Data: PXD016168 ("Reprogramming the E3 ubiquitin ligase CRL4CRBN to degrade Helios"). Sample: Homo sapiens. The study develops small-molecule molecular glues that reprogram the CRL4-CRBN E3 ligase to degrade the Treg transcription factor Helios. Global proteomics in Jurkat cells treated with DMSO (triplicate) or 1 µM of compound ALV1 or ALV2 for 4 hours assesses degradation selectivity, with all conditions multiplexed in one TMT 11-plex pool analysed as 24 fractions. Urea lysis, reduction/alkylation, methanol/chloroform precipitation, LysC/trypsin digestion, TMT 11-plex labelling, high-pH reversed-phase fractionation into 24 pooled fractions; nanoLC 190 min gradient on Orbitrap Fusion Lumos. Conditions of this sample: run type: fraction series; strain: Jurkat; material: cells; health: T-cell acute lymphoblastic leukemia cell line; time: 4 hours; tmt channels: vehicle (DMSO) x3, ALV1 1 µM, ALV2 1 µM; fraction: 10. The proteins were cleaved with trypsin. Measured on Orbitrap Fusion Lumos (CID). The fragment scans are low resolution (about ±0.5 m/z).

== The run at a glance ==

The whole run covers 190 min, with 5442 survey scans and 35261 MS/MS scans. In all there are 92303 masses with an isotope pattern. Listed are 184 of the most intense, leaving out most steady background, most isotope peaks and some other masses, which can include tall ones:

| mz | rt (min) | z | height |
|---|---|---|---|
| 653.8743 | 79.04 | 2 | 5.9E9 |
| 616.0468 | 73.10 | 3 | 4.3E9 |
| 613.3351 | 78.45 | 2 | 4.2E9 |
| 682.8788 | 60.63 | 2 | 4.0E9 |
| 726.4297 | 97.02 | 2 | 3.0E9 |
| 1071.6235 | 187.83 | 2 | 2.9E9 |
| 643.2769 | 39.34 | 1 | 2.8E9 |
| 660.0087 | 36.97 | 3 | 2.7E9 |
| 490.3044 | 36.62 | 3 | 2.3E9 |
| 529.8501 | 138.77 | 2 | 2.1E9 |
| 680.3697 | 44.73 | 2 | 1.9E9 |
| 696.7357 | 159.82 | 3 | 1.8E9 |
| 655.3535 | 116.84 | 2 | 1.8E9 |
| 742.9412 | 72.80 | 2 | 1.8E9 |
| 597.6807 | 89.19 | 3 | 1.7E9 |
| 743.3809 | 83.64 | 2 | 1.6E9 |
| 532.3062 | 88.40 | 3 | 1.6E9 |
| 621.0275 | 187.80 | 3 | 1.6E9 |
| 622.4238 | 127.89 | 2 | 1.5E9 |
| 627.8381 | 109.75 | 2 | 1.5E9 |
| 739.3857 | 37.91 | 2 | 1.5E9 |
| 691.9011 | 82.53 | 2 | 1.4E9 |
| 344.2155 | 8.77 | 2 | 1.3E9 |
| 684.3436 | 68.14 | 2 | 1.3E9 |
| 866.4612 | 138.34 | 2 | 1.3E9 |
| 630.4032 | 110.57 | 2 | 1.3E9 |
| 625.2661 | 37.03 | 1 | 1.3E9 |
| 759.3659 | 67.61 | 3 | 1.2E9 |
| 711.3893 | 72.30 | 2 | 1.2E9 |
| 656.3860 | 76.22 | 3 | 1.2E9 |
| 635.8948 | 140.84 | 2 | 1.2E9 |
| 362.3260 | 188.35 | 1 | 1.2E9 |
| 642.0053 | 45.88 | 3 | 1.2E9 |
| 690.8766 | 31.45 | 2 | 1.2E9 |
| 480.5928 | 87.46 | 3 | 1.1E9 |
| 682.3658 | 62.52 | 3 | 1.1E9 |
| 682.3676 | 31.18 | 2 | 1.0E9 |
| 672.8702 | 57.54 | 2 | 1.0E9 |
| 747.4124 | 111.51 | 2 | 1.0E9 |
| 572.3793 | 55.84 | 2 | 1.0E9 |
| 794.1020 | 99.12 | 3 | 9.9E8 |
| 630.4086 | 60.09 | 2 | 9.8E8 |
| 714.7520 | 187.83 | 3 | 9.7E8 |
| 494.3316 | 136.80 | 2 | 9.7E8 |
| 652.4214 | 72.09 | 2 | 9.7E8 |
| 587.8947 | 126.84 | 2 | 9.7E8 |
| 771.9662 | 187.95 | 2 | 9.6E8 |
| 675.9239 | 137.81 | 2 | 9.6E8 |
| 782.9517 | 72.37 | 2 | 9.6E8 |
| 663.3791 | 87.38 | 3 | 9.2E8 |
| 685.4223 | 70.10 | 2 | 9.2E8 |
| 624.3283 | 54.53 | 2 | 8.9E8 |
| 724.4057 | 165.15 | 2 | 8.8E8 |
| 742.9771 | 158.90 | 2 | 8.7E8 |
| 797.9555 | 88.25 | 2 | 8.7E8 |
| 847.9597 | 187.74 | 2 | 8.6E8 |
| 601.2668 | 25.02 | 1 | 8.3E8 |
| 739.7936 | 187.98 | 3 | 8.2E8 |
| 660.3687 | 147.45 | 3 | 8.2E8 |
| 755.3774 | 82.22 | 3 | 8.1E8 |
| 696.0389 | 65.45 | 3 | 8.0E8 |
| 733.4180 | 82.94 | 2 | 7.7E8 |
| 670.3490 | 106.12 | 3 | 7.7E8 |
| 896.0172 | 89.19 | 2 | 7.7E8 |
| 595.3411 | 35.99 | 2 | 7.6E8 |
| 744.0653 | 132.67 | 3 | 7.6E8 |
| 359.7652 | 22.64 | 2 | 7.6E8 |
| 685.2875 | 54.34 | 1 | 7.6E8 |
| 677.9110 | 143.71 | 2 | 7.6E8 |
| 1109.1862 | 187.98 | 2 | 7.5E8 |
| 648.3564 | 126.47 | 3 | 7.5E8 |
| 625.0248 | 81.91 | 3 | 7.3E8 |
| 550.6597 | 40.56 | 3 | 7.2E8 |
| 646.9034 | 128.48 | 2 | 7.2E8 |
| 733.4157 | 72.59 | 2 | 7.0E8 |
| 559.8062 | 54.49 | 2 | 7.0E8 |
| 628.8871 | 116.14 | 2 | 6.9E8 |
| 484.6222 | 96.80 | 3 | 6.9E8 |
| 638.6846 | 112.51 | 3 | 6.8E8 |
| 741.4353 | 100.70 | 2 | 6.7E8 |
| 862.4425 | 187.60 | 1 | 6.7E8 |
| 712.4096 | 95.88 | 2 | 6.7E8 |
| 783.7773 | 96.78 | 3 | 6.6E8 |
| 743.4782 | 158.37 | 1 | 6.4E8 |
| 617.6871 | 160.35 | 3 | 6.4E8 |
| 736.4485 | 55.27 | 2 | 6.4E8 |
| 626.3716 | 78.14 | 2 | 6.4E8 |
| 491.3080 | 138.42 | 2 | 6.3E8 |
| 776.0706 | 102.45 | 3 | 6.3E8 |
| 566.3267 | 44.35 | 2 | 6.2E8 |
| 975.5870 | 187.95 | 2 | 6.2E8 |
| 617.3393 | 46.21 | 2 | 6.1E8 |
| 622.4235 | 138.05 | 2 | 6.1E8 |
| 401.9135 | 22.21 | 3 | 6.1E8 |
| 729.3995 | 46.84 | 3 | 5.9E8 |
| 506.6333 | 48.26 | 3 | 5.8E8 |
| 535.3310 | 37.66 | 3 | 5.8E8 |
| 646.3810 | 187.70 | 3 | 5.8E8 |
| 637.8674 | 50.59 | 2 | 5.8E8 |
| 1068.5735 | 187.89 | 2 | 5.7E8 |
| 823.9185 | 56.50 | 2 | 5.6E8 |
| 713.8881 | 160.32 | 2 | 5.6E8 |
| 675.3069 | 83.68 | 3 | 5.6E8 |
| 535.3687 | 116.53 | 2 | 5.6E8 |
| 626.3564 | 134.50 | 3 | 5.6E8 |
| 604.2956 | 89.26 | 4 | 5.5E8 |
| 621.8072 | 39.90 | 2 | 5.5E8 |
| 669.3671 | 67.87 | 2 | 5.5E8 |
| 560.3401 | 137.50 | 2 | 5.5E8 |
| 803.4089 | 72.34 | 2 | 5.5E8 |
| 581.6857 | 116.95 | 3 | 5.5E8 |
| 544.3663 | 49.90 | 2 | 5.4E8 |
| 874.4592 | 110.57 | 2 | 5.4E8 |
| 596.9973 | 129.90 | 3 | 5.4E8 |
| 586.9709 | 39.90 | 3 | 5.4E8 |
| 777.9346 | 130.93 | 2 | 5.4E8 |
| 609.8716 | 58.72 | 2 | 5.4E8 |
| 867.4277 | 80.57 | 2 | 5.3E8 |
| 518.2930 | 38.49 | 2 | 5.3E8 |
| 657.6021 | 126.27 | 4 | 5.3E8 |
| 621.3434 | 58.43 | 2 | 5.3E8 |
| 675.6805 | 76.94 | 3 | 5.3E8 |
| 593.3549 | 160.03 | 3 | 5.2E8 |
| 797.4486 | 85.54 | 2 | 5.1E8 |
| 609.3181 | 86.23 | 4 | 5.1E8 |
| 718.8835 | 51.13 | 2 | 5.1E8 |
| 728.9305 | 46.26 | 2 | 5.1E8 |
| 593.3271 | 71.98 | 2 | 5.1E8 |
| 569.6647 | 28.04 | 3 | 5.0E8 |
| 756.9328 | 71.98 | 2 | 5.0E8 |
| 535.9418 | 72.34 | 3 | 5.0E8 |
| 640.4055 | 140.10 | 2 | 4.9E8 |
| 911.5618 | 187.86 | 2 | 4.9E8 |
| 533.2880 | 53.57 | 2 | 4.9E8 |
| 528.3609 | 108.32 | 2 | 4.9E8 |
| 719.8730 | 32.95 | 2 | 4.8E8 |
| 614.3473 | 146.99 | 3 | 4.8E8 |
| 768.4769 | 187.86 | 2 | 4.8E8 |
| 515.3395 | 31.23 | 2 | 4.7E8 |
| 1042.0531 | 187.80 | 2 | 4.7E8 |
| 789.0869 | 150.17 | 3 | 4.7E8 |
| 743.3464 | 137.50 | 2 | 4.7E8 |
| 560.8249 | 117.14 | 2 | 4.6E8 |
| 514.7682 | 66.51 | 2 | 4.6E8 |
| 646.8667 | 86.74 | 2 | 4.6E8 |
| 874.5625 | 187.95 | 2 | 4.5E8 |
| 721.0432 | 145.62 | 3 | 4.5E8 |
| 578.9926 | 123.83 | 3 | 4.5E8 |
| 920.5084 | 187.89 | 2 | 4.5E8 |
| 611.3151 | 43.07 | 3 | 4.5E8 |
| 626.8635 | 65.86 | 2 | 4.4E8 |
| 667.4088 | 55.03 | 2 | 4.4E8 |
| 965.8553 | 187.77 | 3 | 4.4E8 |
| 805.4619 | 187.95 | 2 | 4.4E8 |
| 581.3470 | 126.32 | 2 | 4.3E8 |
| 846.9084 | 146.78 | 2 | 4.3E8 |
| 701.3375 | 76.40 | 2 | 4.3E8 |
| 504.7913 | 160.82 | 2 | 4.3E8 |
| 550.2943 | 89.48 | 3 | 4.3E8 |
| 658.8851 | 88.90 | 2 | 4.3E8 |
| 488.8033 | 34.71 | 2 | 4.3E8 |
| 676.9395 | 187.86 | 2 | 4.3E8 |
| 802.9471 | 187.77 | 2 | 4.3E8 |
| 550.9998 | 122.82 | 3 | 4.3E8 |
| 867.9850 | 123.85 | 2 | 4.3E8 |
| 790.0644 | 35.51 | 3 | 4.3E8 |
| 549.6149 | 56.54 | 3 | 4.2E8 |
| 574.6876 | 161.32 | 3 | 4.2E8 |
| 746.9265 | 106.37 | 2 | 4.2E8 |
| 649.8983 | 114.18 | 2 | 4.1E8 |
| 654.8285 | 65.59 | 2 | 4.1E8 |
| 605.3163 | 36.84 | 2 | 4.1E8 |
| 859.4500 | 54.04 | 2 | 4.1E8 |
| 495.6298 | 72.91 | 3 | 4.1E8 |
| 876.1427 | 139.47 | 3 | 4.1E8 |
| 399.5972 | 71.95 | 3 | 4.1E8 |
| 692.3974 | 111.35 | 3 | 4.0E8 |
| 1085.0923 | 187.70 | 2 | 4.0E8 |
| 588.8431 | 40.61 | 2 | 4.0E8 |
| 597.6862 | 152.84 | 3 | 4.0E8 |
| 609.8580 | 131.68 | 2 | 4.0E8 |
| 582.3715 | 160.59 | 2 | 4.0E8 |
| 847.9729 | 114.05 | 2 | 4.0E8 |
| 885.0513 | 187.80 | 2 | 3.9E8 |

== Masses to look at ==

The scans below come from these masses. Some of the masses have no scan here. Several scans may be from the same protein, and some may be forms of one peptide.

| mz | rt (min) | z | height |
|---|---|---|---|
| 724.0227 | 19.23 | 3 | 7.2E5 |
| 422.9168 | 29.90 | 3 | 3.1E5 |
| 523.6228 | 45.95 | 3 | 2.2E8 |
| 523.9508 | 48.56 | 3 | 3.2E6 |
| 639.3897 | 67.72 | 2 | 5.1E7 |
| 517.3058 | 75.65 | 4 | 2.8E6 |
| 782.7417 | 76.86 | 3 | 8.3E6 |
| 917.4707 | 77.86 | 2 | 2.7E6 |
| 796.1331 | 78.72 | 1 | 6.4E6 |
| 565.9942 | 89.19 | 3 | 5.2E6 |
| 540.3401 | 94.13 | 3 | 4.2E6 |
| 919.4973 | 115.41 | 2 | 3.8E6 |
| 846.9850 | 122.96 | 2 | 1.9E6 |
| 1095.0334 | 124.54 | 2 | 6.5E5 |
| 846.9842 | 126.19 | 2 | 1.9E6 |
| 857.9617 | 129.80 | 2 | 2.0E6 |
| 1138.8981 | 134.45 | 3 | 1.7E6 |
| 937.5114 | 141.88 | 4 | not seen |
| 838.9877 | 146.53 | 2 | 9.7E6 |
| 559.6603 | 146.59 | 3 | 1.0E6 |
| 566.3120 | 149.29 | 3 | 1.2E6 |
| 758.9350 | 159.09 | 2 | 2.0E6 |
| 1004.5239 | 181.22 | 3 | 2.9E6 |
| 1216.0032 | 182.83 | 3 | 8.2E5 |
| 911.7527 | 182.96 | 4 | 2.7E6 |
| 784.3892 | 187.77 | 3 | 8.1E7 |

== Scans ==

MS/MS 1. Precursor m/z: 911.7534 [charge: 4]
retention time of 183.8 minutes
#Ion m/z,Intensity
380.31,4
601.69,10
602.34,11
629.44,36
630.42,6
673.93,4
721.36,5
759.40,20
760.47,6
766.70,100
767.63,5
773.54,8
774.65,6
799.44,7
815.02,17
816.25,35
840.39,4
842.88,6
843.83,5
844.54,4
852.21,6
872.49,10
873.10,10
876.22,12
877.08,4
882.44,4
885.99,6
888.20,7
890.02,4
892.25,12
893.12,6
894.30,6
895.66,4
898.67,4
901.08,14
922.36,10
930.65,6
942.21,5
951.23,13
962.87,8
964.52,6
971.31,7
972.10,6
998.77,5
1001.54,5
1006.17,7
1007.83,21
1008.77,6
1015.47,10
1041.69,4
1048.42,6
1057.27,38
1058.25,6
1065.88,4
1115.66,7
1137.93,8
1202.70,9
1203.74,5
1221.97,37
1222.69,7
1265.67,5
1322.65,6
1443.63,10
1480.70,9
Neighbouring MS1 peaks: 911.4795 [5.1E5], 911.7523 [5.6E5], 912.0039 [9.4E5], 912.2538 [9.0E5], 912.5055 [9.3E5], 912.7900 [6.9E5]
Putative IDs:
1) [TMT6plex]-AGSALPGFANSPAGSTSVVLVPPAHGTLVPDGNK[TMT6plex] (0.90)
From: Protein transport protein Sec16A (SEC16A, O15027)
Assigned peaks: y5^2+ at 380.31; b5 at 629.44; b5 isotope at 630.42; y5 at 759.40; y5 isotope at 760.47; y13^2+ at 766.70; y23^3+ at 815.02; y14^2+ at 816.25; b17^2+ at 852.21; y15^2+ at 872.49; y16^2+ at 922.36; b8 at 930.65; b19^2+ at 951.23; b9 at 1001.54; b20^2+ at 1007.83; y18^2+ at 1015.47; b21^2+ at 1057.27; y19^2+ at 1065.88; b10 at 1115.66; y21^2+ at 1137.93; b11 at 1202.70; b11 isotope at 1203.74; y23^2+ at 1221.97; b29^2+ at 1443.63

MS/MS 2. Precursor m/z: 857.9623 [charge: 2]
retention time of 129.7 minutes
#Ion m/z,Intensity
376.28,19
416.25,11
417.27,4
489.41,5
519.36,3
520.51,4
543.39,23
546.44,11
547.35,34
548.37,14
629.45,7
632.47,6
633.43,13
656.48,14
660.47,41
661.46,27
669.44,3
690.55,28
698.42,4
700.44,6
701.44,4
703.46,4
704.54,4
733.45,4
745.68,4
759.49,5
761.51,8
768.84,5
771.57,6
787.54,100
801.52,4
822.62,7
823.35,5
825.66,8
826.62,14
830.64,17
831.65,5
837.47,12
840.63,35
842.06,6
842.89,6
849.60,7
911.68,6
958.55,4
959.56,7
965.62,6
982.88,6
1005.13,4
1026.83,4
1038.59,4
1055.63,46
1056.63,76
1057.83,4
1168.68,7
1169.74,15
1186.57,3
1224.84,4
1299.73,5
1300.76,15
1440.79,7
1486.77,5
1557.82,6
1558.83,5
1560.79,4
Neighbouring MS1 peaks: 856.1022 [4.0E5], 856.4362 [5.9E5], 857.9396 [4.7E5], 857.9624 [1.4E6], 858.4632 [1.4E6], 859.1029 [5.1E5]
Putative IDs:
1) [TMT6plex]-WMLPPQGAISETR (0.90)
From: D-glutamate cyclase, mitochondrial (DGLUCY, Q7Z3D6)
Assigned peaks: b1 at 416.25; b1 isotope at 417.27; a2 at 519.36; b2 at 547.35; b2 isotope at 548.37; a3 at 632.47; b3 at 660.47; y7 at 733.45; a5 at 826.62; b5-NH3 at 837.47; y9 at 958.55; b6-NH3 at 965.62; y10-NH3 at 1038.59; y10 at 1055.63; y11 at 1168.68; y12 at 1299.73

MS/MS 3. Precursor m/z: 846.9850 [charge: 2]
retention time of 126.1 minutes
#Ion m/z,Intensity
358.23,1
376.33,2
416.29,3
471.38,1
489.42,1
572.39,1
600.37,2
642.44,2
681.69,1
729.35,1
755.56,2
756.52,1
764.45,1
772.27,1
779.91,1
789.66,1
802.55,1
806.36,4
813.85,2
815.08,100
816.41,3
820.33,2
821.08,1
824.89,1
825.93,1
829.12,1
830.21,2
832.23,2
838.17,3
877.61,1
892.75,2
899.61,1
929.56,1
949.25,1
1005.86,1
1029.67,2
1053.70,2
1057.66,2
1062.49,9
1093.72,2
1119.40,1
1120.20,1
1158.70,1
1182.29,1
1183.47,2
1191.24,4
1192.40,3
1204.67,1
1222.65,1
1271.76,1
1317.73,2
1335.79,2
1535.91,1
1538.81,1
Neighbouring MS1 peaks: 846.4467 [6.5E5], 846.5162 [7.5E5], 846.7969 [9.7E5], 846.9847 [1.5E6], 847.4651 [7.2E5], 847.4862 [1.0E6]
Putative IDs:
1) [TMT6plex]-QLESELQM[Oxidation]LK[TMT6plex] (0.90)
From: Protein Daple (CCDC88C, Q9P219)
Assigned peaks: b3 at 600.37; b5 at 816.41; p-H2O^2+ at 838.17

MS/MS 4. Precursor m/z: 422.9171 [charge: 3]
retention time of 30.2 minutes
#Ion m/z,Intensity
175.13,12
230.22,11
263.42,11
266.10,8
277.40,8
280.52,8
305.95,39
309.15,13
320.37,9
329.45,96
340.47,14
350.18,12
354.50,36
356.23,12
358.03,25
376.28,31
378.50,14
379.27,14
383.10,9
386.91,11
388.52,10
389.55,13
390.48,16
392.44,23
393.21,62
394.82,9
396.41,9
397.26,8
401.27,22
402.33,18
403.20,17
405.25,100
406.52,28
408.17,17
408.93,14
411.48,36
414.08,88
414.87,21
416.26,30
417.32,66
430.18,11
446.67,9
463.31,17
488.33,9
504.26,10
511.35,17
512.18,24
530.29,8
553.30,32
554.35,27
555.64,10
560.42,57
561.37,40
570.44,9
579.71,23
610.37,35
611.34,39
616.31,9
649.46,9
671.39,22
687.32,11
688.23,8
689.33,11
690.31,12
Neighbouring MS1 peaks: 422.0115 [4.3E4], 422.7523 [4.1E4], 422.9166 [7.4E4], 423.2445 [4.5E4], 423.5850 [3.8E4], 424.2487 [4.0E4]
Putative IDs:
1) [TMT6plex]-WHGPPSK[TMT6plex] (0.98)
From: Signal-induced proliferation-associated 1-like protein 2 (SIPA1L2, Q9P2F8)
Assigned peaks: b2^2+ at 277.40; b3^2+ at 305.95; y4^2+ at 329.45; b4^2+ at 354.50; y5^2+ at 358.03; y1 at 376.28; b1 at 416.26; y2 at 463.31; b2 at 553.30; y3 at 560.42; b3 at 610.37

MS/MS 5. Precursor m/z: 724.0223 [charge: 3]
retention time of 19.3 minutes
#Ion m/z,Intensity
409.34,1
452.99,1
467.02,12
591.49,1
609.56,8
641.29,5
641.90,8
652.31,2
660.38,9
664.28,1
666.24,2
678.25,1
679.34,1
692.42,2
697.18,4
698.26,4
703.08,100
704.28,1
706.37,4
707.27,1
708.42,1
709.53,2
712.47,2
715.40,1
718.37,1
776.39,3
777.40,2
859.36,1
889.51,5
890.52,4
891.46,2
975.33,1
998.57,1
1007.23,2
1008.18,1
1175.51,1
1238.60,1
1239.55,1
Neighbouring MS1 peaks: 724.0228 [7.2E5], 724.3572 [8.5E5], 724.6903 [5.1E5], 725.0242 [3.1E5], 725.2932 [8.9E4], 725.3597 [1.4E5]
Putative IDs:
1) [TMT6plex]-K[TMT6plex]TEDM[Oxidation]SDLPC[Carbamidomethyl]ESQR (0.99)
From: POC1 centriolar protein homolog B (POC1B, Q8TC44)
Assigned peaks: b4^2+ at 467.02; b7^2+ at 641.29; a2 at 660.38; b8^2+ at 698.26; y6 at 776.39; y6 isotope at 777.40; y7 at 889.51

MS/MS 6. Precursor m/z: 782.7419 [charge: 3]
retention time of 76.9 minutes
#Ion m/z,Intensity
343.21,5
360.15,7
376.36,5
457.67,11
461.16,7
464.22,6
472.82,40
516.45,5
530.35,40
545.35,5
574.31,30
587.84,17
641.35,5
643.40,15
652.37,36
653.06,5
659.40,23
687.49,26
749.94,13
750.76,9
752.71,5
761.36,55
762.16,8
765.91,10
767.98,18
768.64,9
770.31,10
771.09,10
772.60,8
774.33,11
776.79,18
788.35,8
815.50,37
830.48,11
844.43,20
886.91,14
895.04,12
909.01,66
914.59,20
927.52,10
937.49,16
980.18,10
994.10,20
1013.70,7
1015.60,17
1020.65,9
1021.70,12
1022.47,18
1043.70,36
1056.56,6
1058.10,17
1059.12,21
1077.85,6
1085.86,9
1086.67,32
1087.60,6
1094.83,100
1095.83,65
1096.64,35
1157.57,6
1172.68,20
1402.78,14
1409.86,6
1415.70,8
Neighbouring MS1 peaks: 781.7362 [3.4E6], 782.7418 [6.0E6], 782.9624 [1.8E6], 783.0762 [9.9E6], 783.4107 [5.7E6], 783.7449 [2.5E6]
Putative IDs:
1) [TMT6plex]-SGSLLQVEETEREEGLGAGR (0.99)
From: Protein phosphatase Slingshot homolog 1 (SSH1, Q8WYL5)
Assigned peaks: y4-NH3 at 343.21; y4 at 360.15; b3 at 461.16; y9^2+ at 472.82; y6 at 530.35; b4 at 574.31; y11^2+ at 587.84; y7-H2O at 641.35; y12-H2O^2+ at 643.40; y12^2+ at 652.37; y7 at 659.40; b5 at 687.49; b12-H2O^2+ at 771.09; p-H2O^3+ at 776.79; y8 at 788.35; b6 at 815.50; y15^2+ at 830.48; b13^2+ at 844.43; y16^2+ at 886.91; b14^2+ at 909.01; b7 at 914.59; y9-NH3 at 927.52; b15^2+ at 937.49; b16^2+ at 994.10; b17-H2O^2+ at 1013.70; y19^2+ or a8 at 1015.60; b17^2+ at 1022.47; b8 at 1043.70; y10-NH3 at 1056.56; b18^2+ at 1058.10; b19^2+ at 1086.67; y11-NH3 at 1157.57; b9 at 1172.68; b11 at 1402.78; y13-NH3 at 1415.70

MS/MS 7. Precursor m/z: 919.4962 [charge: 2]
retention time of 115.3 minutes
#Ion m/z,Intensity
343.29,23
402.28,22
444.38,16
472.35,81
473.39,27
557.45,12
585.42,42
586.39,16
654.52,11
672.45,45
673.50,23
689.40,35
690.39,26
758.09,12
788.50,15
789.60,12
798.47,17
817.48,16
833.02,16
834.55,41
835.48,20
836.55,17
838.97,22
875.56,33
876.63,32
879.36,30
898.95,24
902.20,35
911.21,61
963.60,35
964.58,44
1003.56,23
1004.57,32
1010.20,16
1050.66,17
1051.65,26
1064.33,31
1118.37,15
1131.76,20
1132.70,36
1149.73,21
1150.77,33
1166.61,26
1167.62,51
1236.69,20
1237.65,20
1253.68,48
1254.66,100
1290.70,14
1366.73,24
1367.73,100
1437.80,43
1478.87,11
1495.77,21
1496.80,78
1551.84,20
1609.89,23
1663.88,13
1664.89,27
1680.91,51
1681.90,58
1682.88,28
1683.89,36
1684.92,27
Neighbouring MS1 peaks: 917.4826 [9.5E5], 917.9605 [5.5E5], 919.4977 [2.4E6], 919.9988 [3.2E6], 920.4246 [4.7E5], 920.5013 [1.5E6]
Putative IDs:
1) [TMT6plex]-LELSYQSVSAENLR (0.99)
From: Protein Daple (CCDC88C, Q9P219)
Assigned peaks: b1 at 343.29; y3 at 402.28; a2 at 444.38; b2 at 472.35; b2 isotope at 473.39; a3 at 557.45; b3 at 585.42; b3 isotope at 586.39; b4-H2O at 654.52; b4 at 672.45; b4 isotope at 673.50; y6 at 689.40; y7 at 788.50; b5-H2O at 817.48; b5 at 835.48; y8 at 875.56; b6 at 963.60; y9 at 1003.56; b7 at 1050.66; b8-H2O at 1131.76; b8-NH3 at 1132.70; b8 at 1149.73; y10 at 1166.61; b9 at 1236.69; y11 at 1253.68; b10-NH3 at 1290.70; y12 at 1366.73; y13 at 1495.77; b13 at 1663.88

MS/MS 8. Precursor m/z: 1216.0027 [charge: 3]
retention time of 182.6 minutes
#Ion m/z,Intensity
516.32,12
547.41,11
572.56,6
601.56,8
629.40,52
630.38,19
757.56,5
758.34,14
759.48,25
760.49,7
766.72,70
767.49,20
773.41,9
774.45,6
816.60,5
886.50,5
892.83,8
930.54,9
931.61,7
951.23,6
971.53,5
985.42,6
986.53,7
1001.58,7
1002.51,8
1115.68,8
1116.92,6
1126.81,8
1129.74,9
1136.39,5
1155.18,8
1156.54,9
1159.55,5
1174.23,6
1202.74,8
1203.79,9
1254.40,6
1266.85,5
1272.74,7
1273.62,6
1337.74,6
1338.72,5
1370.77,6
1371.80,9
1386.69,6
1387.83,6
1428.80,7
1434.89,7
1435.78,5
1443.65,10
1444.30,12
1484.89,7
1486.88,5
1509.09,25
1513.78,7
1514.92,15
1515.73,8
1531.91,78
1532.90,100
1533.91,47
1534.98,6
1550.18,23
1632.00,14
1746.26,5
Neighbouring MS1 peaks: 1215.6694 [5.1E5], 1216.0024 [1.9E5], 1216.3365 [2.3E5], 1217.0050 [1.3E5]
Putative IDs:
1) [TMT6plex]-AGSALPGFANSPAGSTSVVLVPPAHGTLVPDGNK[TMT6plex] picked at isotope +2 (0.75)
2) [TMT6plex]-AGSALPGFAN[Deamidated]SPAGSTSVVLVPPAHGTLVPDGNK[TMT6plex] picked at isotope +1 (0.10)
The extra dalton could be deamidation or an isotope peak.
From: Protein transport protein Sec16A (SEC16A, O15027)
Assigned peaks for the first candidate: b4 at 516.32; y3 at 547.41; b5 at 629.40; b5 isotope at 630.38; y5 at 759.48; y5 isotope at 760.49; y13^2+ at 766.72; b8 at 930.54; b19^2+ at 951.23; b9 at 1001.58; b10 at 1115.68; y9 at 1129.74; b11 at 1202.74; y10 at 1266.85; b13 at 1370.77; y12 at 1434.89; y12 isotope at 1435.78; b29^2+ at 1443.65; a15 at 1486.88; b15 or y13-NH3 at 1514.92; y13 at 1531.91

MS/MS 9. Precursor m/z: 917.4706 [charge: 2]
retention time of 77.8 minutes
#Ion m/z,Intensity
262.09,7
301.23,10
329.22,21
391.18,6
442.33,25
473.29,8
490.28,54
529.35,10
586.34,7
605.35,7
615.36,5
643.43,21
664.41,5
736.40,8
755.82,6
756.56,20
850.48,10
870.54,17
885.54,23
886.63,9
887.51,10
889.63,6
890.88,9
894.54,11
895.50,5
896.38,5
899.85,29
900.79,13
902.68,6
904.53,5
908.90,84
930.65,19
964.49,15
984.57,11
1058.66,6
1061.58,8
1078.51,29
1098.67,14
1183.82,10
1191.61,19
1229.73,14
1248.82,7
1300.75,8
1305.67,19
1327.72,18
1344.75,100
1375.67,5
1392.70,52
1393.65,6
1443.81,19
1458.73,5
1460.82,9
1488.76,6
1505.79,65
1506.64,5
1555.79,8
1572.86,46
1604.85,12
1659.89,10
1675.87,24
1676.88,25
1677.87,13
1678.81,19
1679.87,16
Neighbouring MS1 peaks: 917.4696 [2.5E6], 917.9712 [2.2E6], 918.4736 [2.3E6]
Putative IDs:
1) [TMT6plex]-VLSNLNNNMDVESR (0.99)
From: Protein transport protein Sec16A (SEC16A, O15027)
Assigned peaks: y2 at 262.09; a1 at 301.23; b1 at 329.22; y3 at 391.18; b2 at 442.33; y4-NH3 at 473.29; y4 at 490.28; b3 at 529.35; y5 at 605.35; b4 at 643.43; y6 at 736.40; b5 at 756.56; y7 at 850.48; b6 at 870.54; p-H2O^2+ at 908.90; y8 at 964.49; b7 at 984.57; y9-NH3 at 1061.58; y9 at 1078.51; b8 at 1098.67; y10 at 1191.61; b9 at 1229.73; y11 at 1305.67; b10-NH3 at 1327.72; b10 at 1344.75; y12-NH3 at 1375.67; y12 at 1392.70; y12 isotope at 1393.65; b11 at 1443.81; y13-NH3 at 1488.76; y13 at 1505.79; y13 isotope at 1506.64; b12-NH3 at 1555.79; b12 at 1572.86; b13 at 1659.89

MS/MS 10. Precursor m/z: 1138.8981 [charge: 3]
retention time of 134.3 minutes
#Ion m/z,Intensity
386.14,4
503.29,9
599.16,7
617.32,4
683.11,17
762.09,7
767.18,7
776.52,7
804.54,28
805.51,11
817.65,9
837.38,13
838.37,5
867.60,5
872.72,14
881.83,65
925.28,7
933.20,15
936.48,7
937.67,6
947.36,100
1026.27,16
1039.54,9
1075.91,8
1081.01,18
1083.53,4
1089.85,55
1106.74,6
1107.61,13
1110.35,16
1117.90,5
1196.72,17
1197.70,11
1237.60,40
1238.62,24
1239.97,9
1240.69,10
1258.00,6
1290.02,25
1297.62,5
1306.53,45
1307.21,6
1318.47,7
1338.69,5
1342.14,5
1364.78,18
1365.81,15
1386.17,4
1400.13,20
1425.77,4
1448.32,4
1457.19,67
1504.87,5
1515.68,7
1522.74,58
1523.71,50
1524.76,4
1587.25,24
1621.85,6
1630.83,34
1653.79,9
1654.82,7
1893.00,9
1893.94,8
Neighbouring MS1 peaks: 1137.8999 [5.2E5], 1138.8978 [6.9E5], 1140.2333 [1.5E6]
Putative IDs:
1) [TMT6plex]-RPSYAPPPTPAPATQMPSTPGFVGYNPYSH (0.99)
From: SWI/SNF-related matrix-associated actin-dependent regulator of chromatin subfamily E member 1 (SMARCE1, Q969G3)
Assigned peaks: y4 at 503.29; y5 at 617.32; b11^2+ at 683.11; y14^2+ at 762.09; b13^2+ at 767.18; a5 at 776.52; b5 at 804.54; b5 isotope at 805.51; b14^2+ at 817.65; y7 at 837.38; y7 isotope at 838.37; b15-H2O^2+ at 872.72; b15^2+ at 881.83; y17-H2O^2+ at 933.20; y8 at 936.48; b16^2+ at 947.36; y19^2+ at 1026.27; b19-H2O^2+ or b19-NH3^2+ at 1081.01; y9 at 1083.53; b19^2+ at 1089.85; y21^2+ at 1110.35; b9 at 1196.72; b9 isotope at 1197.70; y11 at 1237.60; y11 isotope at 1238.62; b22^2+ at 1239.97; b23^2+ at 1290.02; y25^2+ at 1306.53; b24^2+ at 1318.47; y12 at 1338.69; b11 at 1364.78; b11 isotope at 1365.81; b25^2+ at 1400.13; y13 at 1425.77; b26^2+ at 1457.19; y14 at 1522.74; y14 isotope at 1523.71; b28^2+ at 1587.25; y15 at 1653.79; y15 isotope at 1654.82; b16 at 1893.00; b16 isotope at 1893.94

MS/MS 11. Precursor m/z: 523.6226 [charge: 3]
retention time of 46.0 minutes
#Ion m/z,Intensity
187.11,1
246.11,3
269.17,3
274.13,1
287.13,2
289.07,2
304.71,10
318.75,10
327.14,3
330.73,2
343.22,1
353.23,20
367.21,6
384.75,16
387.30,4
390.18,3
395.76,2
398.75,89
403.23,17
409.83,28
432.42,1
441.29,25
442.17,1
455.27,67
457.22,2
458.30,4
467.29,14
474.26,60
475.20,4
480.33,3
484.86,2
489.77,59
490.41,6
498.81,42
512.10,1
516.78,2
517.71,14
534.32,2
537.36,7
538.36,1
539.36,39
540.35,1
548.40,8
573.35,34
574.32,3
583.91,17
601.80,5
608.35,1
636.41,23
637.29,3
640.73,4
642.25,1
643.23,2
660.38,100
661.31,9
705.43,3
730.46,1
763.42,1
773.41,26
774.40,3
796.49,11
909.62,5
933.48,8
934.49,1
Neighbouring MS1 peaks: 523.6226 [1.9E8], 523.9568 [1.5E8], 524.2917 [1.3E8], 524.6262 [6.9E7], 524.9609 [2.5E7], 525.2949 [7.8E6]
Putative IDs:
1) [TMT6plex]-HIGVC[Carbamidomethyl]ISVANNR (0.50)
2) [TMT6plex]-HLGVC[Carbamidomethyl]ISVANNR (0.50)
I/L variants: identical fragment masses.
From: Heterogeneous nuclear ribonucleoprotein R (HNRNPR, O43390) (or a close relative)
Assigned peaks for the first candidate: b3^2+ at 269.17; y5^2+ at 287.13; b4^2+ at 318.75; b1 at 367.21; y7^2+ at 387.30; b5^2+ at 398.75; y3 at 403.23; b6^2+ at 455.27; y8-H2O^2+ at 458.30; y8^2+ at 467.29; y4 at 474.26; y4 isotope at 475.20; b2 at 480.33; b7-H2O^2+ at 489.77; b7^2+ at 498.81; p-H2O^3+ at 517.71; b3 at 537.36; b3 isotope at 538.36; b8-H2O^2+ at 539.36; b8^2+ at 548.40; y5 at 573.35; y5 isotope at 574.32; b9^2+ at 583.91; y11^2+ at 601.80; b4 at 636.41; b4 isotope at 637.29; y6 at 660.38; y6 isotope at 661.31; y7 at 773.41; y7 isotope at 774.40; b5 at 796.49; b6 at 909.62; y8 at 933.48; y8 isotope at 934.49

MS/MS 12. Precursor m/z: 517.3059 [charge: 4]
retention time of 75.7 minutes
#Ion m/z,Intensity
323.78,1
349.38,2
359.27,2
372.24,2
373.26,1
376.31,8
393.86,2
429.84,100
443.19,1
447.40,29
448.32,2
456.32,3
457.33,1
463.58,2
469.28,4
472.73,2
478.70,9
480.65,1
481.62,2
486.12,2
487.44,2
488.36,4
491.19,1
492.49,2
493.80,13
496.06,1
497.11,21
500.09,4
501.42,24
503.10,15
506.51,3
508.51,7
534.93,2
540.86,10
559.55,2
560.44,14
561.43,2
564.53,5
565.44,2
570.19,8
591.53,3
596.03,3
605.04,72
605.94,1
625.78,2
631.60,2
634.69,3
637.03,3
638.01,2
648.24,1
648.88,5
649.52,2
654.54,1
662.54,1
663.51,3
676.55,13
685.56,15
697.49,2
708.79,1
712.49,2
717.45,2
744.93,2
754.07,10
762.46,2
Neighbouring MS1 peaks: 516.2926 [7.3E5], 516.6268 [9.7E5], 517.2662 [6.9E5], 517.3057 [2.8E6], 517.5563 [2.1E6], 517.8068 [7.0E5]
Putative IDs:
1) [TMT6plex]-ELRDDPIISTHLAK[TMT6plex] (0.99)
From: 26S proteasome non-ATPase regulatory subunit 11 (PSMD11, O00231)
Assigned peaks: y1 at 376.31; b5^2+ at 429.84; y2 at 447.40; y2 isotope at 448.32; b6^2+ at 478.70; b11^3+ at 503.10; b12^3+ at 540.86; y3 at 560.44; y3 isotope at 561.43; b8^2+ at 591.53; y9^2+ at 605.04; b10-H2O^2+ at 676.55; b10^2+ at 685.56; y4 at 697.49; b11^2+ at 754.07

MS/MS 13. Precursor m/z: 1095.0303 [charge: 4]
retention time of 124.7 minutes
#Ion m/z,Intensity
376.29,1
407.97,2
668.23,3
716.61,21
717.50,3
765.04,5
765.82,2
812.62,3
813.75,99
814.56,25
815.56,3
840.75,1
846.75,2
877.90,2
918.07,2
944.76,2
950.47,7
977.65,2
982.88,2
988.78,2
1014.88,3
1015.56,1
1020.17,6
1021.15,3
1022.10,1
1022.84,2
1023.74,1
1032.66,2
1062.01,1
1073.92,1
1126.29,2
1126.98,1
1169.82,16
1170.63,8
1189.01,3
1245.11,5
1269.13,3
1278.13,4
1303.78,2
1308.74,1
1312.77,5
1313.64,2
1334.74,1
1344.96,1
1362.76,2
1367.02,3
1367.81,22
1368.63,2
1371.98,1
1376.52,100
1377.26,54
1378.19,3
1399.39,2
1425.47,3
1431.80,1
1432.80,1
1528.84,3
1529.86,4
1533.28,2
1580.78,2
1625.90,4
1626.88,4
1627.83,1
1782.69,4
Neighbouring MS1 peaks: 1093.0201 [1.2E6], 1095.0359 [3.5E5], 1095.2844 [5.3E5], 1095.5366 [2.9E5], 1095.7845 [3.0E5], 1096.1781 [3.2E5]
Putative IDs:
1) [TMT6plex]-AAEAAASAYYNPGNPHN[Deamidated]VYM[Oxidation]PTSQPPPPPYYPPEDK[TMT6plex] (0.60)
2) [TMT6plex]-AAEAAASAYYNPGN[Deamidated]PHNVYM[Oxidation]PTSQPPPPPYYPPEDK[TMT6plex] (0.10)
3) [TMT6plex]-AAEAAASAYYN[Deamidated]PGNPHNVYM[Oxidation]PTSQPPPPPYYPPEDK[TMT6plex] (0.05)
The doubt is over which residue is modified.
From: WW domain-binding protein 2 (WBP2, Q969T9), if the peptide is right
Assigned peaks for the first candidate: y5^2+ at 407.97; y10^2+ at 716.61; y11^2+ at 765.04; y12^2+ at 813.75; y5 at 814.56; y5 isotope at 815.56; y6 at 977.65; y16^2+ at 1020.17; b22^2+ at 1269.13; b24-H2O^2+ at 1367.81; b24^2+ at 1376.52; y22^2+ at 1399.39; b25^2+ at 1425.47; y11 at 1528.84; y12 at 1625.90; y12 isotope at 1626.88; b31^2+ at 1782.69

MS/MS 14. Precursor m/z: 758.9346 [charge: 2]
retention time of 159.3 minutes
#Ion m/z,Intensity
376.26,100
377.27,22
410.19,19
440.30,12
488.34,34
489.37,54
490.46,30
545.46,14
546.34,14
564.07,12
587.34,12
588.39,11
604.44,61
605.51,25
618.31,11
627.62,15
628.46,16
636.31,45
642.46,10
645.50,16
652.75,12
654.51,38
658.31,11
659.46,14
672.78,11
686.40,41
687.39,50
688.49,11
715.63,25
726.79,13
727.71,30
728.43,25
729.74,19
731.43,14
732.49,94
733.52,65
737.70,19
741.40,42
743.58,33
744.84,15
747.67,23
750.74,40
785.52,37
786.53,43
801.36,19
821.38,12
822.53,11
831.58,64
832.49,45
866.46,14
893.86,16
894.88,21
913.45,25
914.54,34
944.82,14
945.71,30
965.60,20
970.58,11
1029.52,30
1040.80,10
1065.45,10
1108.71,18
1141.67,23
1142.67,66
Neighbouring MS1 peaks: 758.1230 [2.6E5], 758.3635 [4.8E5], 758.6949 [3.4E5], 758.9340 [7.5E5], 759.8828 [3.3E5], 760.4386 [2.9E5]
Putative IDs:
1) VFYYLVQDLK[TMT6plex] (0.99)
From: Protein mago nashi homolog 2 (MAGOHB, Q96A72) (or a close relative)
Assigned peaks: y1 at 376.26; y1 isotope at 377.27; b3 at 410.19; y2 at 489.37; y3 at 604.44; y3 isotope at 605.51; b5 at 686.40; y4 at 732.49; b6 at 785.52; y5 at 831.58; b7 at 913.45; b9 at 1141.67

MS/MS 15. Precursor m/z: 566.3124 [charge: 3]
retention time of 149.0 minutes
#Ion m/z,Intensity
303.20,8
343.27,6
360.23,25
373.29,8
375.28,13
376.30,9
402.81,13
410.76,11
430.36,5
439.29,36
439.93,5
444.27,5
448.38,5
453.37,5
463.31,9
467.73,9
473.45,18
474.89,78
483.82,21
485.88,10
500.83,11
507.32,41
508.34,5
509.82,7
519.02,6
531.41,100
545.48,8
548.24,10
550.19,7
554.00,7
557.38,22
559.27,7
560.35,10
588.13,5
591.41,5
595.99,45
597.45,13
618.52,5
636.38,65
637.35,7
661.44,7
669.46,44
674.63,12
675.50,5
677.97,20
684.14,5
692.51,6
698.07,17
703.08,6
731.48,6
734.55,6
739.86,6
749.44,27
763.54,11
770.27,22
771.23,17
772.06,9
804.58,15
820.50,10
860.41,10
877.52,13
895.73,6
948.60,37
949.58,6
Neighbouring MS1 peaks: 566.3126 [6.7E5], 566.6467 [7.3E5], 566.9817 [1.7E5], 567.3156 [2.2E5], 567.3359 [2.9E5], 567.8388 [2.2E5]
Putative IDs:
1) [TMT6plex]-LTFTAGGAIEFGQR (0.99)
From: WW domain-binding protein 2 (WBP2, Q969T9)
Assigned peaks: y2 at 303.20; b1 at 343.27; y3 at 360.23; y6^2+ at 375.28; y7^2+ at 410.76; y8^2+ or b7^2+ at 439.29; b2 at 444.27; y9^2+ at 467.73; b8^2+ at 474.89; y4 at 507.32; y4 isotope at 508.34; b9^2+ at 531.41; y11^2+ at 554.00; p-H2O^3+ at 560.35; b3 at 591.41; b10^2+ at 595.99; y5 at 636.38; y5 isotope at 637.35; b11^2+ at 669.46; y13^2+ at 677.97; b4 at 692.51; b12^2+ at 698.07; y6-H2O at 731.48; y6 at 749.44; b5 at 763.54; y7 or b6 at 820.50; y8 or b7 at 877.52; b8 at 948.60; b8 isotope at 949.58

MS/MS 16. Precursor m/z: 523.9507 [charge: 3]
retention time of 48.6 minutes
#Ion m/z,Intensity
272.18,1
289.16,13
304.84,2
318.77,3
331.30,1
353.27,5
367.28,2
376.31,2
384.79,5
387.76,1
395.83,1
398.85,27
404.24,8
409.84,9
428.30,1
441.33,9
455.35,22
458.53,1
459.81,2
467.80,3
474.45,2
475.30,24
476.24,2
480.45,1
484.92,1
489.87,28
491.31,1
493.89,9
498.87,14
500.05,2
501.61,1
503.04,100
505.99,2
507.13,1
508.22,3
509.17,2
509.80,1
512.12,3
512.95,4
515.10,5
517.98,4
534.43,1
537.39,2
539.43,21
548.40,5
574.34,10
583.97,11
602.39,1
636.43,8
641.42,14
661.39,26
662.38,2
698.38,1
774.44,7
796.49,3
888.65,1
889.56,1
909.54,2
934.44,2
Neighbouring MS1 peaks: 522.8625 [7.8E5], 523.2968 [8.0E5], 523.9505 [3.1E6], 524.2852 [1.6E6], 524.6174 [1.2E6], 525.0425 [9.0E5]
Putative IDs:
1) [TMT6plex]-HIGVC[Carbamidomethyl]ISVAN[Deamidated]NR (0.70)
2) [TMT6plex]-HLGVC[Carbamidomethyl]ISVAN[Deamidated]NR (0.30)
I/L variants: identical fragment masses.
From: Heterogeneous nuclear ribonucleoprotein R (HNRNPR, O43390) (or a close relative)
Assigned peaks for the first candidate: y2 at 289.16; b4^2+ at 318.77; b5^2+ at 398.85; y3 at 404.24; b6^2+ at 455.35; y8^2+ at 467.80; y4 at 475.30; y4 isotope at 476.24; b7-H2O^2+ at 489.87; b7^2+ at 498.87; b8-H2O^2+ at 539.43; b8^2+ at 548.40; y5 at 574.34; b9^2+ at 583.97; b4 at 636.43; b10^2+ at 641.42; y6 at 661.39; y6 isotope at 662.38; y7 at 774.44; b5 at 796.49; b6 at 909.54

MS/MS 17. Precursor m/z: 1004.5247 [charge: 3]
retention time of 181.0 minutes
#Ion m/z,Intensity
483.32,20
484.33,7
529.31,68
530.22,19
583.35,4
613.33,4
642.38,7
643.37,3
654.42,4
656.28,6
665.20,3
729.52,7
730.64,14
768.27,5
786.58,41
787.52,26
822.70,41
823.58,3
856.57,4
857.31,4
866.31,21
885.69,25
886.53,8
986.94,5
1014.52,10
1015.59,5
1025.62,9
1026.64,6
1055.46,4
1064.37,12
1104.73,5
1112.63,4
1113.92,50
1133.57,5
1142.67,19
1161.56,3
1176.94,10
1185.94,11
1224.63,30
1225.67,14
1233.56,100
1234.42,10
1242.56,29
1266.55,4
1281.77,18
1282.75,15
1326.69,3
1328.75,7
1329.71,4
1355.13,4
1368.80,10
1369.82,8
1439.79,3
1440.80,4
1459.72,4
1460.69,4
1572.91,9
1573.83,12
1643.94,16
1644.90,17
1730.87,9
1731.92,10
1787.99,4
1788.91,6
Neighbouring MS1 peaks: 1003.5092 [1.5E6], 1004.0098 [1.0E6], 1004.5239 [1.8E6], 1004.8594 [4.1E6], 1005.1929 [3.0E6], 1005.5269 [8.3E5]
Putative IDs:
1) [TMT6plex]-GPVPSTSGISSEMLASGPIEVGSLPAGER (0.99)
From: Isoform 3 of Ubiquitin carboxyl-terminal hydrolase 19 (USP19, O94966-3) (or a close relative)
Assigned peaks: b3 at 483.32; b3 isotope at 484.33; y5 at 529.31; y5 isotope at 530.22; y6 at 642.38; y6 isotope at 643.37; y7 at 729.52; b13^2+ at 730.64; y8 at 786.58; y8 isotope at 787.52; b15^2+ at 822.70; b16^2+ at 866.31; y9 or b17-H2O^2+ at 885.69; y10 at 1014.52; y10 isotope at 1015.59; b9 at 1025.62; b9 isotope at 1026.64; b20^2+ at 1064.37; b21-H2O^2+ at 1104.73; b10 at 1112.63; b21^2+ at 1113.92; b23-H2O^2+ at 1176.94; b23^2+ at 1185.94; y12 at 1224.63; y12 isotope at 1225.67; b24-H2O^2+ at 1233.56; b24^2+ at 1242.56; y13 at 1281.77; y13 isotope at 1282.75; b12 at 1328.75; b12 isotope at 1329.71; y14 at 1368.80; y14 isotope at 1369.82; y15 at 1439.79; b13 at 1459.72; b14 at 1572.91; b15 at 1643.94; b15 isotope at 1644.90; b16 at 1730.87; b16 isotope at 1731.92; b17 at 1787.99

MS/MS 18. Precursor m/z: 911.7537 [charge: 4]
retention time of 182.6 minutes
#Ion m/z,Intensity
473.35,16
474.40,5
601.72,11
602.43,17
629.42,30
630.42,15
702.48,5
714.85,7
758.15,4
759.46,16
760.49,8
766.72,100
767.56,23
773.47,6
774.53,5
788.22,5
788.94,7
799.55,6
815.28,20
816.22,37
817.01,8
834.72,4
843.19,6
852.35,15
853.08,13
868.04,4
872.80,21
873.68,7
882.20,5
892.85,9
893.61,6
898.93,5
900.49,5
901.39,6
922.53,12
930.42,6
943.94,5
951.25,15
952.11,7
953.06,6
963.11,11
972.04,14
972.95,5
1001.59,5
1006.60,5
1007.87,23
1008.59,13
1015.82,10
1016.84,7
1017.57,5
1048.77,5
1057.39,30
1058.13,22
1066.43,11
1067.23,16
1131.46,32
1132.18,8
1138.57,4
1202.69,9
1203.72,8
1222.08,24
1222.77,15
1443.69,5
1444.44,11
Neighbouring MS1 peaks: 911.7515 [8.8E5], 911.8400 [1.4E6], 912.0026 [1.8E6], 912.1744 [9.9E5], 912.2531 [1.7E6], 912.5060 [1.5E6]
The same precursor as scan 1. Shared peaks include scan 1's b19^2+, b20^2+, b21^2+, y5, y13^2+, y14^2+, y15^2+ and y23^2+.
Putative IDs:
1) [TMT6plex]-AGSALPGFANSPAGSTSVVLVPPAHGTLVPDGNK[TMT6plex] (0.90)
From: Protein transport protein Sec16A (SEC16A, O15027)
Assigned peaks: y2-NH3 at 473.35; y2-NH3 isotope at 474.40; b5 at 629.42; b5 isotope at 630.42; y5 at 759.46; y5 isotope at 760.49; y13^2+ at 766.72; y14^2+ at 816.22; b17^2+ at 852.35; y15^2+ at 872.80; b8 at 930.42; b19^2+ at 951.25; y17^2+ at 972.04; b9 at 1001.59; b20^2+ at 1007.87; b21^2+ at 1057.39; b11 at 1202.69; b11 isotope at 1203.72; y23^2+ at 1222.08

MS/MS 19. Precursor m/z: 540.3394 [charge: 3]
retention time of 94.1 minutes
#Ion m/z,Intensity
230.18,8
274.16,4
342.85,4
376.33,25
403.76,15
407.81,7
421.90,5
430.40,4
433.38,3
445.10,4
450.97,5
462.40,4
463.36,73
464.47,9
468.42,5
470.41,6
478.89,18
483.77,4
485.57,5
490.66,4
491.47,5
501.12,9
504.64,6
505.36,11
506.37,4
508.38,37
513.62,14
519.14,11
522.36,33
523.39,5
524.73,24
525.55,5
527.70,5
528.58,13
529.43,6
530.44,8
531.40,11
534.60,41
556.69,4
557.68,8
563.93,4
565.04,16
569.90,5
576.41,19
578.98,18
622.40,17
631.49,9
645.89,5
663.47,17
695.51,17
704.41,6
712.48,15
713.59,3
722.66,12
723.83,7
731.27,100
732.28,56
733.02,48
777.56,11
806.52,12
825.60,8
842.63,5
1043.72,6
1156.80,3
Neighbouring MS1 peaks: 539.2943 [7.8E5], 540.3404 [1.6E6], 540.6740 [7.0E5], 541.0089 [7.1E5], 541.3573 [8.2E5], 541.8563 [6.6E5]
Putative IDs:
1) [TMT6plex]-VRPFLNSISK[TMT6plex] (0.99)
From: 26S proteasome non-ATPase regulatory subunit 11 (PSMD11, O00231)
Assigned peaks: y1 at 376.33; b5^2+ at 421.90; y2 at 463.36; y2 isotope at 464.47; b2-NH3 at 468.42; b6^2+ at 478.89; b2 at 485.57; b7-H2O^2+ at 513.62; y7^2+ at 519.14; b7^2+ at 522.36; p-H2O^3+ at 534.60; y3 at 576.41; b8^2+ at 578.98; b9^2+ at 622.40; y9^2+ at 645.89; y4 at 663.47; b4-NH3 at 712.48; b4-NH3 isotope at 713.59; y5 at 777.56; b5-NH3 at 825.60; b5 at 842.63; b7 at 1043.72; b8 at 1156.80

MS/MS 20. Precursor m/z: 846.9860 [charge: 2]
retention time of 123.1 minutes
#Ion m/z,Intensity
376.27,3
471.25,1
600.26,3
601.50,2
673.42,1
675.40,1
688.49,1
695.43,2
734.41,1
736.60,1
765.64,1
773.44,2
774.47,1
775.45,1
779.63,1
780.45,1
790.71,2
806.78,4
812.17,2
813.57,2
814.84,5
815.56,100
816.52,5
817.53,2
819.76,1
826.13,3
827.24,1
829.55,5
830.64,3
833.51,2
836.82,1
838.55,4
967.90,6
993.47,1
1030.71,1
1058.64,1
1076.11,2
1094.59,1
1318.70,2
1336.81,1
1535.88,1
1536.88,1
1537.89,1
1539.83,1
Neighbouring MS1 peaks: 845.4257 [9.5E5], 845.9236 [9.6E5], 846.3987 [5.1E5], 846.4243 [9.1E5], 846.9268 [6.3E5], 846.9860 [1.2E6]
Putative IDs:
1) [TMT6plex]-QLESELQM[Oxidation]LK[TMT6plex] (0.90)
From: Protein Daple (CCDC88C, Q9P219)
Assigned peaks: y1 at 376.27; b3 at 600.26

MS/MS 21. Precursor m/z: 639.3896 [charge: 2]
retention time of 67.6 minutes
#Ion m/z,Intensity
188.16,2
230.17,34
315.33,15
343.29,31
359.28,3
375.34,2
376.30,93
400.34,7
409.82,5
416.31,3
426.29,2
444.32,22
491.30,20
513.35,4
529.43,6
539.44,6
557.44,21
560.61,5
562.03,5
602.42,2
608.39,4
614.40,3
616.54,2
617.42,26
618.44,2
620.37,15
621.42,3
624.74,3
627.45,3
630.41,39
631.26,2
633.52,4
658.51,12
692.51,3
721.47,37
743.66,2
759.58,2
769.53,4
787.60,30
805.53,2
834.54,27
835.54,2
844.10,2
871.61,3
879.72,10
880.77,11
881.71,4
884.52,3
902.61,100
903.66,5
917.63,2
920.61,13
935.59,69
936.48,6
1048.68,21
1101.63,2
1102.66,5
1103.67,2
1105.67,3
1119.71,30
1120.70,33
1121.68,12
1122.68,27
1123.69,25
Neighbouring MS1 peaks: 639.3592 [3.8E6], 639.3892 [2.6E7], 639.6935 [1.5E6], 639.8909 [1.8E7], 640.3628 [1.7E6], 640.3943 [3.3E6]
Putative IDs:
1) [TMT6plex]-LTLTEDK[TMT6plex] (0.99)
From: POC1 centriolar protein homolog B (POC1B, Q8TC44) (or a close relative)
Assigned peaks: a1 at 315.33; b1 at 343.29; y1-NH3 at 359.28; y1 at 376.30; a2 at 416.31; b2-H2O at 426.29; b2 at 444.32; y2 at 491.30; a3 at 529.43; b3-H2O at 539.44; b3 at 557.44; y3-H2O at 602.42; y3 at 620.37; y3 isotope at 621.42; p-H2O^2+ at 630.41; b4 at 658.51; y4 at 721.47; b5-H2O at 769.53; b5 at 787.60; y5 at 834.54; y5 isotope at 835.54; b6-H2O at 884.52; b6 at 902.61; b6 isotope at 903.66; y6-H2O at 917.63; y6 at 935.59; y6 isotope at 936.48

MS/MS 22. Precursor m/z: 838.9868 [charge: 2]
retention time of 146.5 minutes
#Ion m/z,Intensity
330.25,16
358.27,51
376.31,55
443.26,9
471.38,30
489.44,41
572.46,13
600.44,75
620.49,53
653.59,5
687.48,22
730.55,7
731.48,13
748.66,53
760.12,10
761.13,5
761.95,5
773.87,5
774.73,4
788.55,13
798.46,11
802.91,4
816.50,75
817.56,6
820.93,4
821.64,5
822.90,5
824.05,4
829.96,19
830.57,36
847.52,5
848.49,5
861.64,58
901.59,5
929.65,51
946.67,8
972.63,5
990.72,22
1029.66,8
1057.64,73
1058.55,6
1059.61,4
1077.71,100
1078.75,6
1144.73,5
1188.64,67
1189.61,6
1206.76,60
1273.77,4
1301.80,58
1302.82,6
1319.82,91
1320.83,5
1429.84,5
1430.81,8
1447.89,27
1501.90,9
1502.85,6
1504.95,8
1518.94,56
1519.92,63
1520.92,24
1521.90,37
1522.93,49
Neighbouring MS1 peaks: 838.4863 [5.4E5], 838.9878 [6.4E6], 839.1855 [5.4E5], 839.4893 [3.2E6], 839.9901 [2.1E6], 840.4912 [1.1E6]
Putative IDs:
1) [TMT6plex]-QLESELQMLK[TMT6plex] (0.99)
From: Protein Daple (CCDC88C, Q9P219)
Assigned peaks: a1 at 330.25; b1 at 358.27; y1 at 376.31; a2 at 443.26; b2 at 471.38; y2 at 489.44; a3 at 572.46; b3 at 600.44; y3 at 620.49; b4 at 687.48; y4-H2O at 730.55; y4-NH3 at 731.48; y4 at 748.66; a5 at 788.55; b5-H2O at 798.46; b5 at 816.50; b5 isotope at 817.56; p-H2O^2+ at 829.96; y5 at 861.64; a6 at 901.59; b6 at 929.65; y6-H2O at 972.63; y6 at 990.72; a7 at 1029.66; b7 at 1057.64; b7 isotope at 1058.55; y7 at 1077.71; y7 isotope at 1078.75; b8 at 1188.64; b8 isotope at 1189.61; y8 at 1206.76; a9 at 1273.77; b9 at 1301.80; y9 at 1319.82; y9 isotope at 1320.83

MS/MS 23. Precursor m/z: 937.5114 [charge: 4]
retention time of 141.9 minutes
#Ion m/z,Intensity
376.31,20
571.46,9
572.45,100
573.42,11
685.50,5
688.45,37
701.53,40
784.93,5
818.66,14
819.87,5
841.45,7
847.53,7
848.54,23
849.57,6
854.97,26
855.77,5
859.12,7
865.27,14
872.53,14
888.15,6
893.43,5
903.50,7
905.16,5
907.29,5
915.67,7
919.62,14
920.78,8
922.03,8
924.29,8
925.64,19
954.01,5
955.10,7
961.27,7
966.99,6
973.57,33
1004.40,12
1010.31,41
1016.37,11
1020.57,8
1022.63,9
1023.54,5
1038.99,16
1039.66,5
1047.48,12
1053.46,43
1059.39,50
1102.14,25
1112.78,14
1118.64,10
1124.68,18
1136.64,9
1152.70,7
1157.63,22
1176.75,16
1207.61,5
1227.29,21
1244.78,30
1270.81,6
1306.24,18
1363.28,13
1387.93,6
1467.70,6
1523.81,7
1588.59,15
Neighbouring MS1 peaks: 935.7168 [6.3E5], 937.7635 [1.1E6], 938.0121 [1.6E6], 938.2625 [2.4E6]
Putative IDs:
1) [TMT6plex]-GSVSQPSTPSPPK[TMT6plex]PTGIFQTSANSSFEPVK[TMT6plex] (0.99)
From: Protein transport protein Sec16A (SEC16A, O15027)
Assigned peaks: y1 at 376.31; y3 at 572.45; y3 isotope at 573.42; b5 at 688.45; y4 at 701.53; y5 at 848.54; y5 isotope at 849.57; b13^2+ at 854.97; b7 at 872.53; y21^3+ at 893.43; b14^2+ at 903.50; y22^3+ at 925.64; b15^2+ at 954.01; b8 at 973.57; y7 at 1022.63; y7 isotope at 1023.54; b17^2+ at 1038.99; b18^2+ at 1112.78; y8-H2O at 1118.64; y8 at 1136.64; b10 at 1157.63; b19^2+ at 1176.75; y9 at 1207.61; b20^2+ at 1227.29; b21^2+ at 1270.81; b22^2+ at 1306.24; b23^2+ at 1363.28; y22^2+ at 1387.93; b27^2+ at 1588.59

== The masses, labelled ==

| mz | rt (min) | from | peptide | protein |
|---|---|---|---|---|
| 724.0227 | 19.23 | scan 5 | [TMT6plex]-K[TMT6plex]TEDM[Oxidation]SDLPC[Carbamidomethyl]ESQR | POC1B |
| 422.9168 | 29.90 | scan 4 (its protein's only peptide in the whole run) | [TMT6plex]-WHGPPSK[TMT6plex] | SIPA1L2 (rests on one peptide) |
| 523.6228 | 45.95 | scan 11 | [TMT6plex]-HIGVC[Carbamidomethyl]ISVANNR (I or L uncertain) | HNRNPR (or a close relative) |
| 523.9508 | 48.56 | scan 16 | [TMT6plex]-HIGVC[Carbamidomethyl]ISVAN[Deamidated]NR (I or L uncertain) | HNRNPR (or a close relative) |
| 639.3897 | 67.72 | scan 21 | [TMT6plex]-LTLTEDK[TMT6plex] | POC1B (or a close relative) |
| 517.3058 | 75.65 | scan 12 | [TMT6plex]-ELRDDPIISTHLAK[TMT6plex] | PSMD11 |
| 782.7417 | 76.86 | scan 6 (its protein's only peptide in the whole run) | [TMT6plex]-SGSLLQVEETEREEGLGAGR | SSH1 (rests on one peptide) |
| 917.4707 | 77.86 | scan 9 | [TMT6plex]-VLSNLNNNMDVESR | SEC16A |
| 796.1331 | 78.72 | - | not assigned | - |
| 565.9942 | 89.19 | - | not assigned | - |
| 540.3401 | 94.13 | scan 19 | [TMT6plex]-VRPFLNSISK[TMT6plex] | PSMD11 |
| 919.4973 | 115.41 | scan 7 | [TMT6plex]-LELSYQSVSAENLR | CCDC88C |
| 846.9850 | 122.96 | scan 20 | [TMT6plex]-QLESELQM[Oxidation]LK[TMT6plex] | CCDC88C |
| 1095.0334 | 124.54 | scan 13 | [TMT6plex]-AAEAAASAYYNPGNPHN[Deamidated]VYM[Oxidation]PTSQPPPPPYYPPEDK[TMT6plex] (uncertain) | WBP2, if the peptide is right |
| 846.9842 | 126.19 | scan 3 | [TMT6plex]-QLESELQM[Oxidation]LK[TMT6plex] | CCDC88C |
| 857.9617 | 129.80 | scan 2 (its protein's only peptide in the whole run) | [TMT6plex]-WMLPPQGAISETR | DGLUCY (rests on one peptide) |
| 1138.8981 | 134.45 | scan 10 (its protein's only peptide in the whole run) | [TMT6plex]-RPSYAPPPTPAPATQMPSTPGFVGYNPYSH | SMARCE1 (rests on one peptide) |
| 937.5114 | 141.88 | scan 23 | [TMT6plex]-GSVSQPSTPSPPK[TMT6plex]PTGIFQTSANSSFEPVK[TMT6plex] | SEC16A |
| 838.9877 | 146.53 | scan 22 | [TMT6plex]-QLESELQMLK[TMT6plex] | CCDC88C |
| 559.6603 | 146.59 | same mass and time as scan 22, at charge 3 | [TMT6plex]-QLESELQMLK[TMT6plex] | CCDC88C |
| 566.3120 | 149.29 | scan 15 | [TMT6plex]-LTFTAGGAIEFGQR | WBP2 |
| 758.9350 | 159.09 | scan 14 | VFYYLVQDLK[TMT6plex] | MAGOHB (or a close relative) |
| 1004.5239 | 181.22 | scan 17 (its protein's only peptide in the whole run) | [TMT6plex]-GPVPSTSGISSEMLASGPIEVGSLPAGER | USP19 (or a close relative) (rests on one peptide) |
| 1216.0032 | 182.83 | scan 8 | [TMT6plex]-AGSALPGFANSPAGSTSVVLVPPAHGTLVPDGNK[TMT6plex] picked at isotope +2 (uncertain) | SEC16A |
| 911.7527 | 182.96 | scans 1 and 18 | [TMT6plex]-AGSALPGFANSPAGSTSVVLVPPAHGTLVPDGNK[TMT6plex] | SEC16A |
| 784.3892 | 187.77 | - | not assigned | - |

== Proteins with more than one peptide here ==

- Scans 1, 8, 9, 18 and 23: 3 peptides of Protein transport protein Sec16A (SEC16A, O15027). These scans cover residues 586-615, 947-980 and 1708-1721 of its 2357 residues.
- Scans 3, 7, 20 and 22: 2 peptides of Protein Daple (CCDC88C, Q9P219). These scans cover residues 757-770 and 995-1004 of its 2028 residues.
- Scans 5 and 21: 2 peptides of POC1 centriolar protein homolog B (POC1B, Q8TC44). These scans cover residues 409-422 and 453-459 of its 478 residues. 1 of the peptides could also come from a close relative.
- Scans 12 and 19: 2 peptides of 26S proteasome non-ATPase regulatory subunit 11 (PSMD11, O00231). These scans cover residues 73-82 and 312-325 of its 422 residues.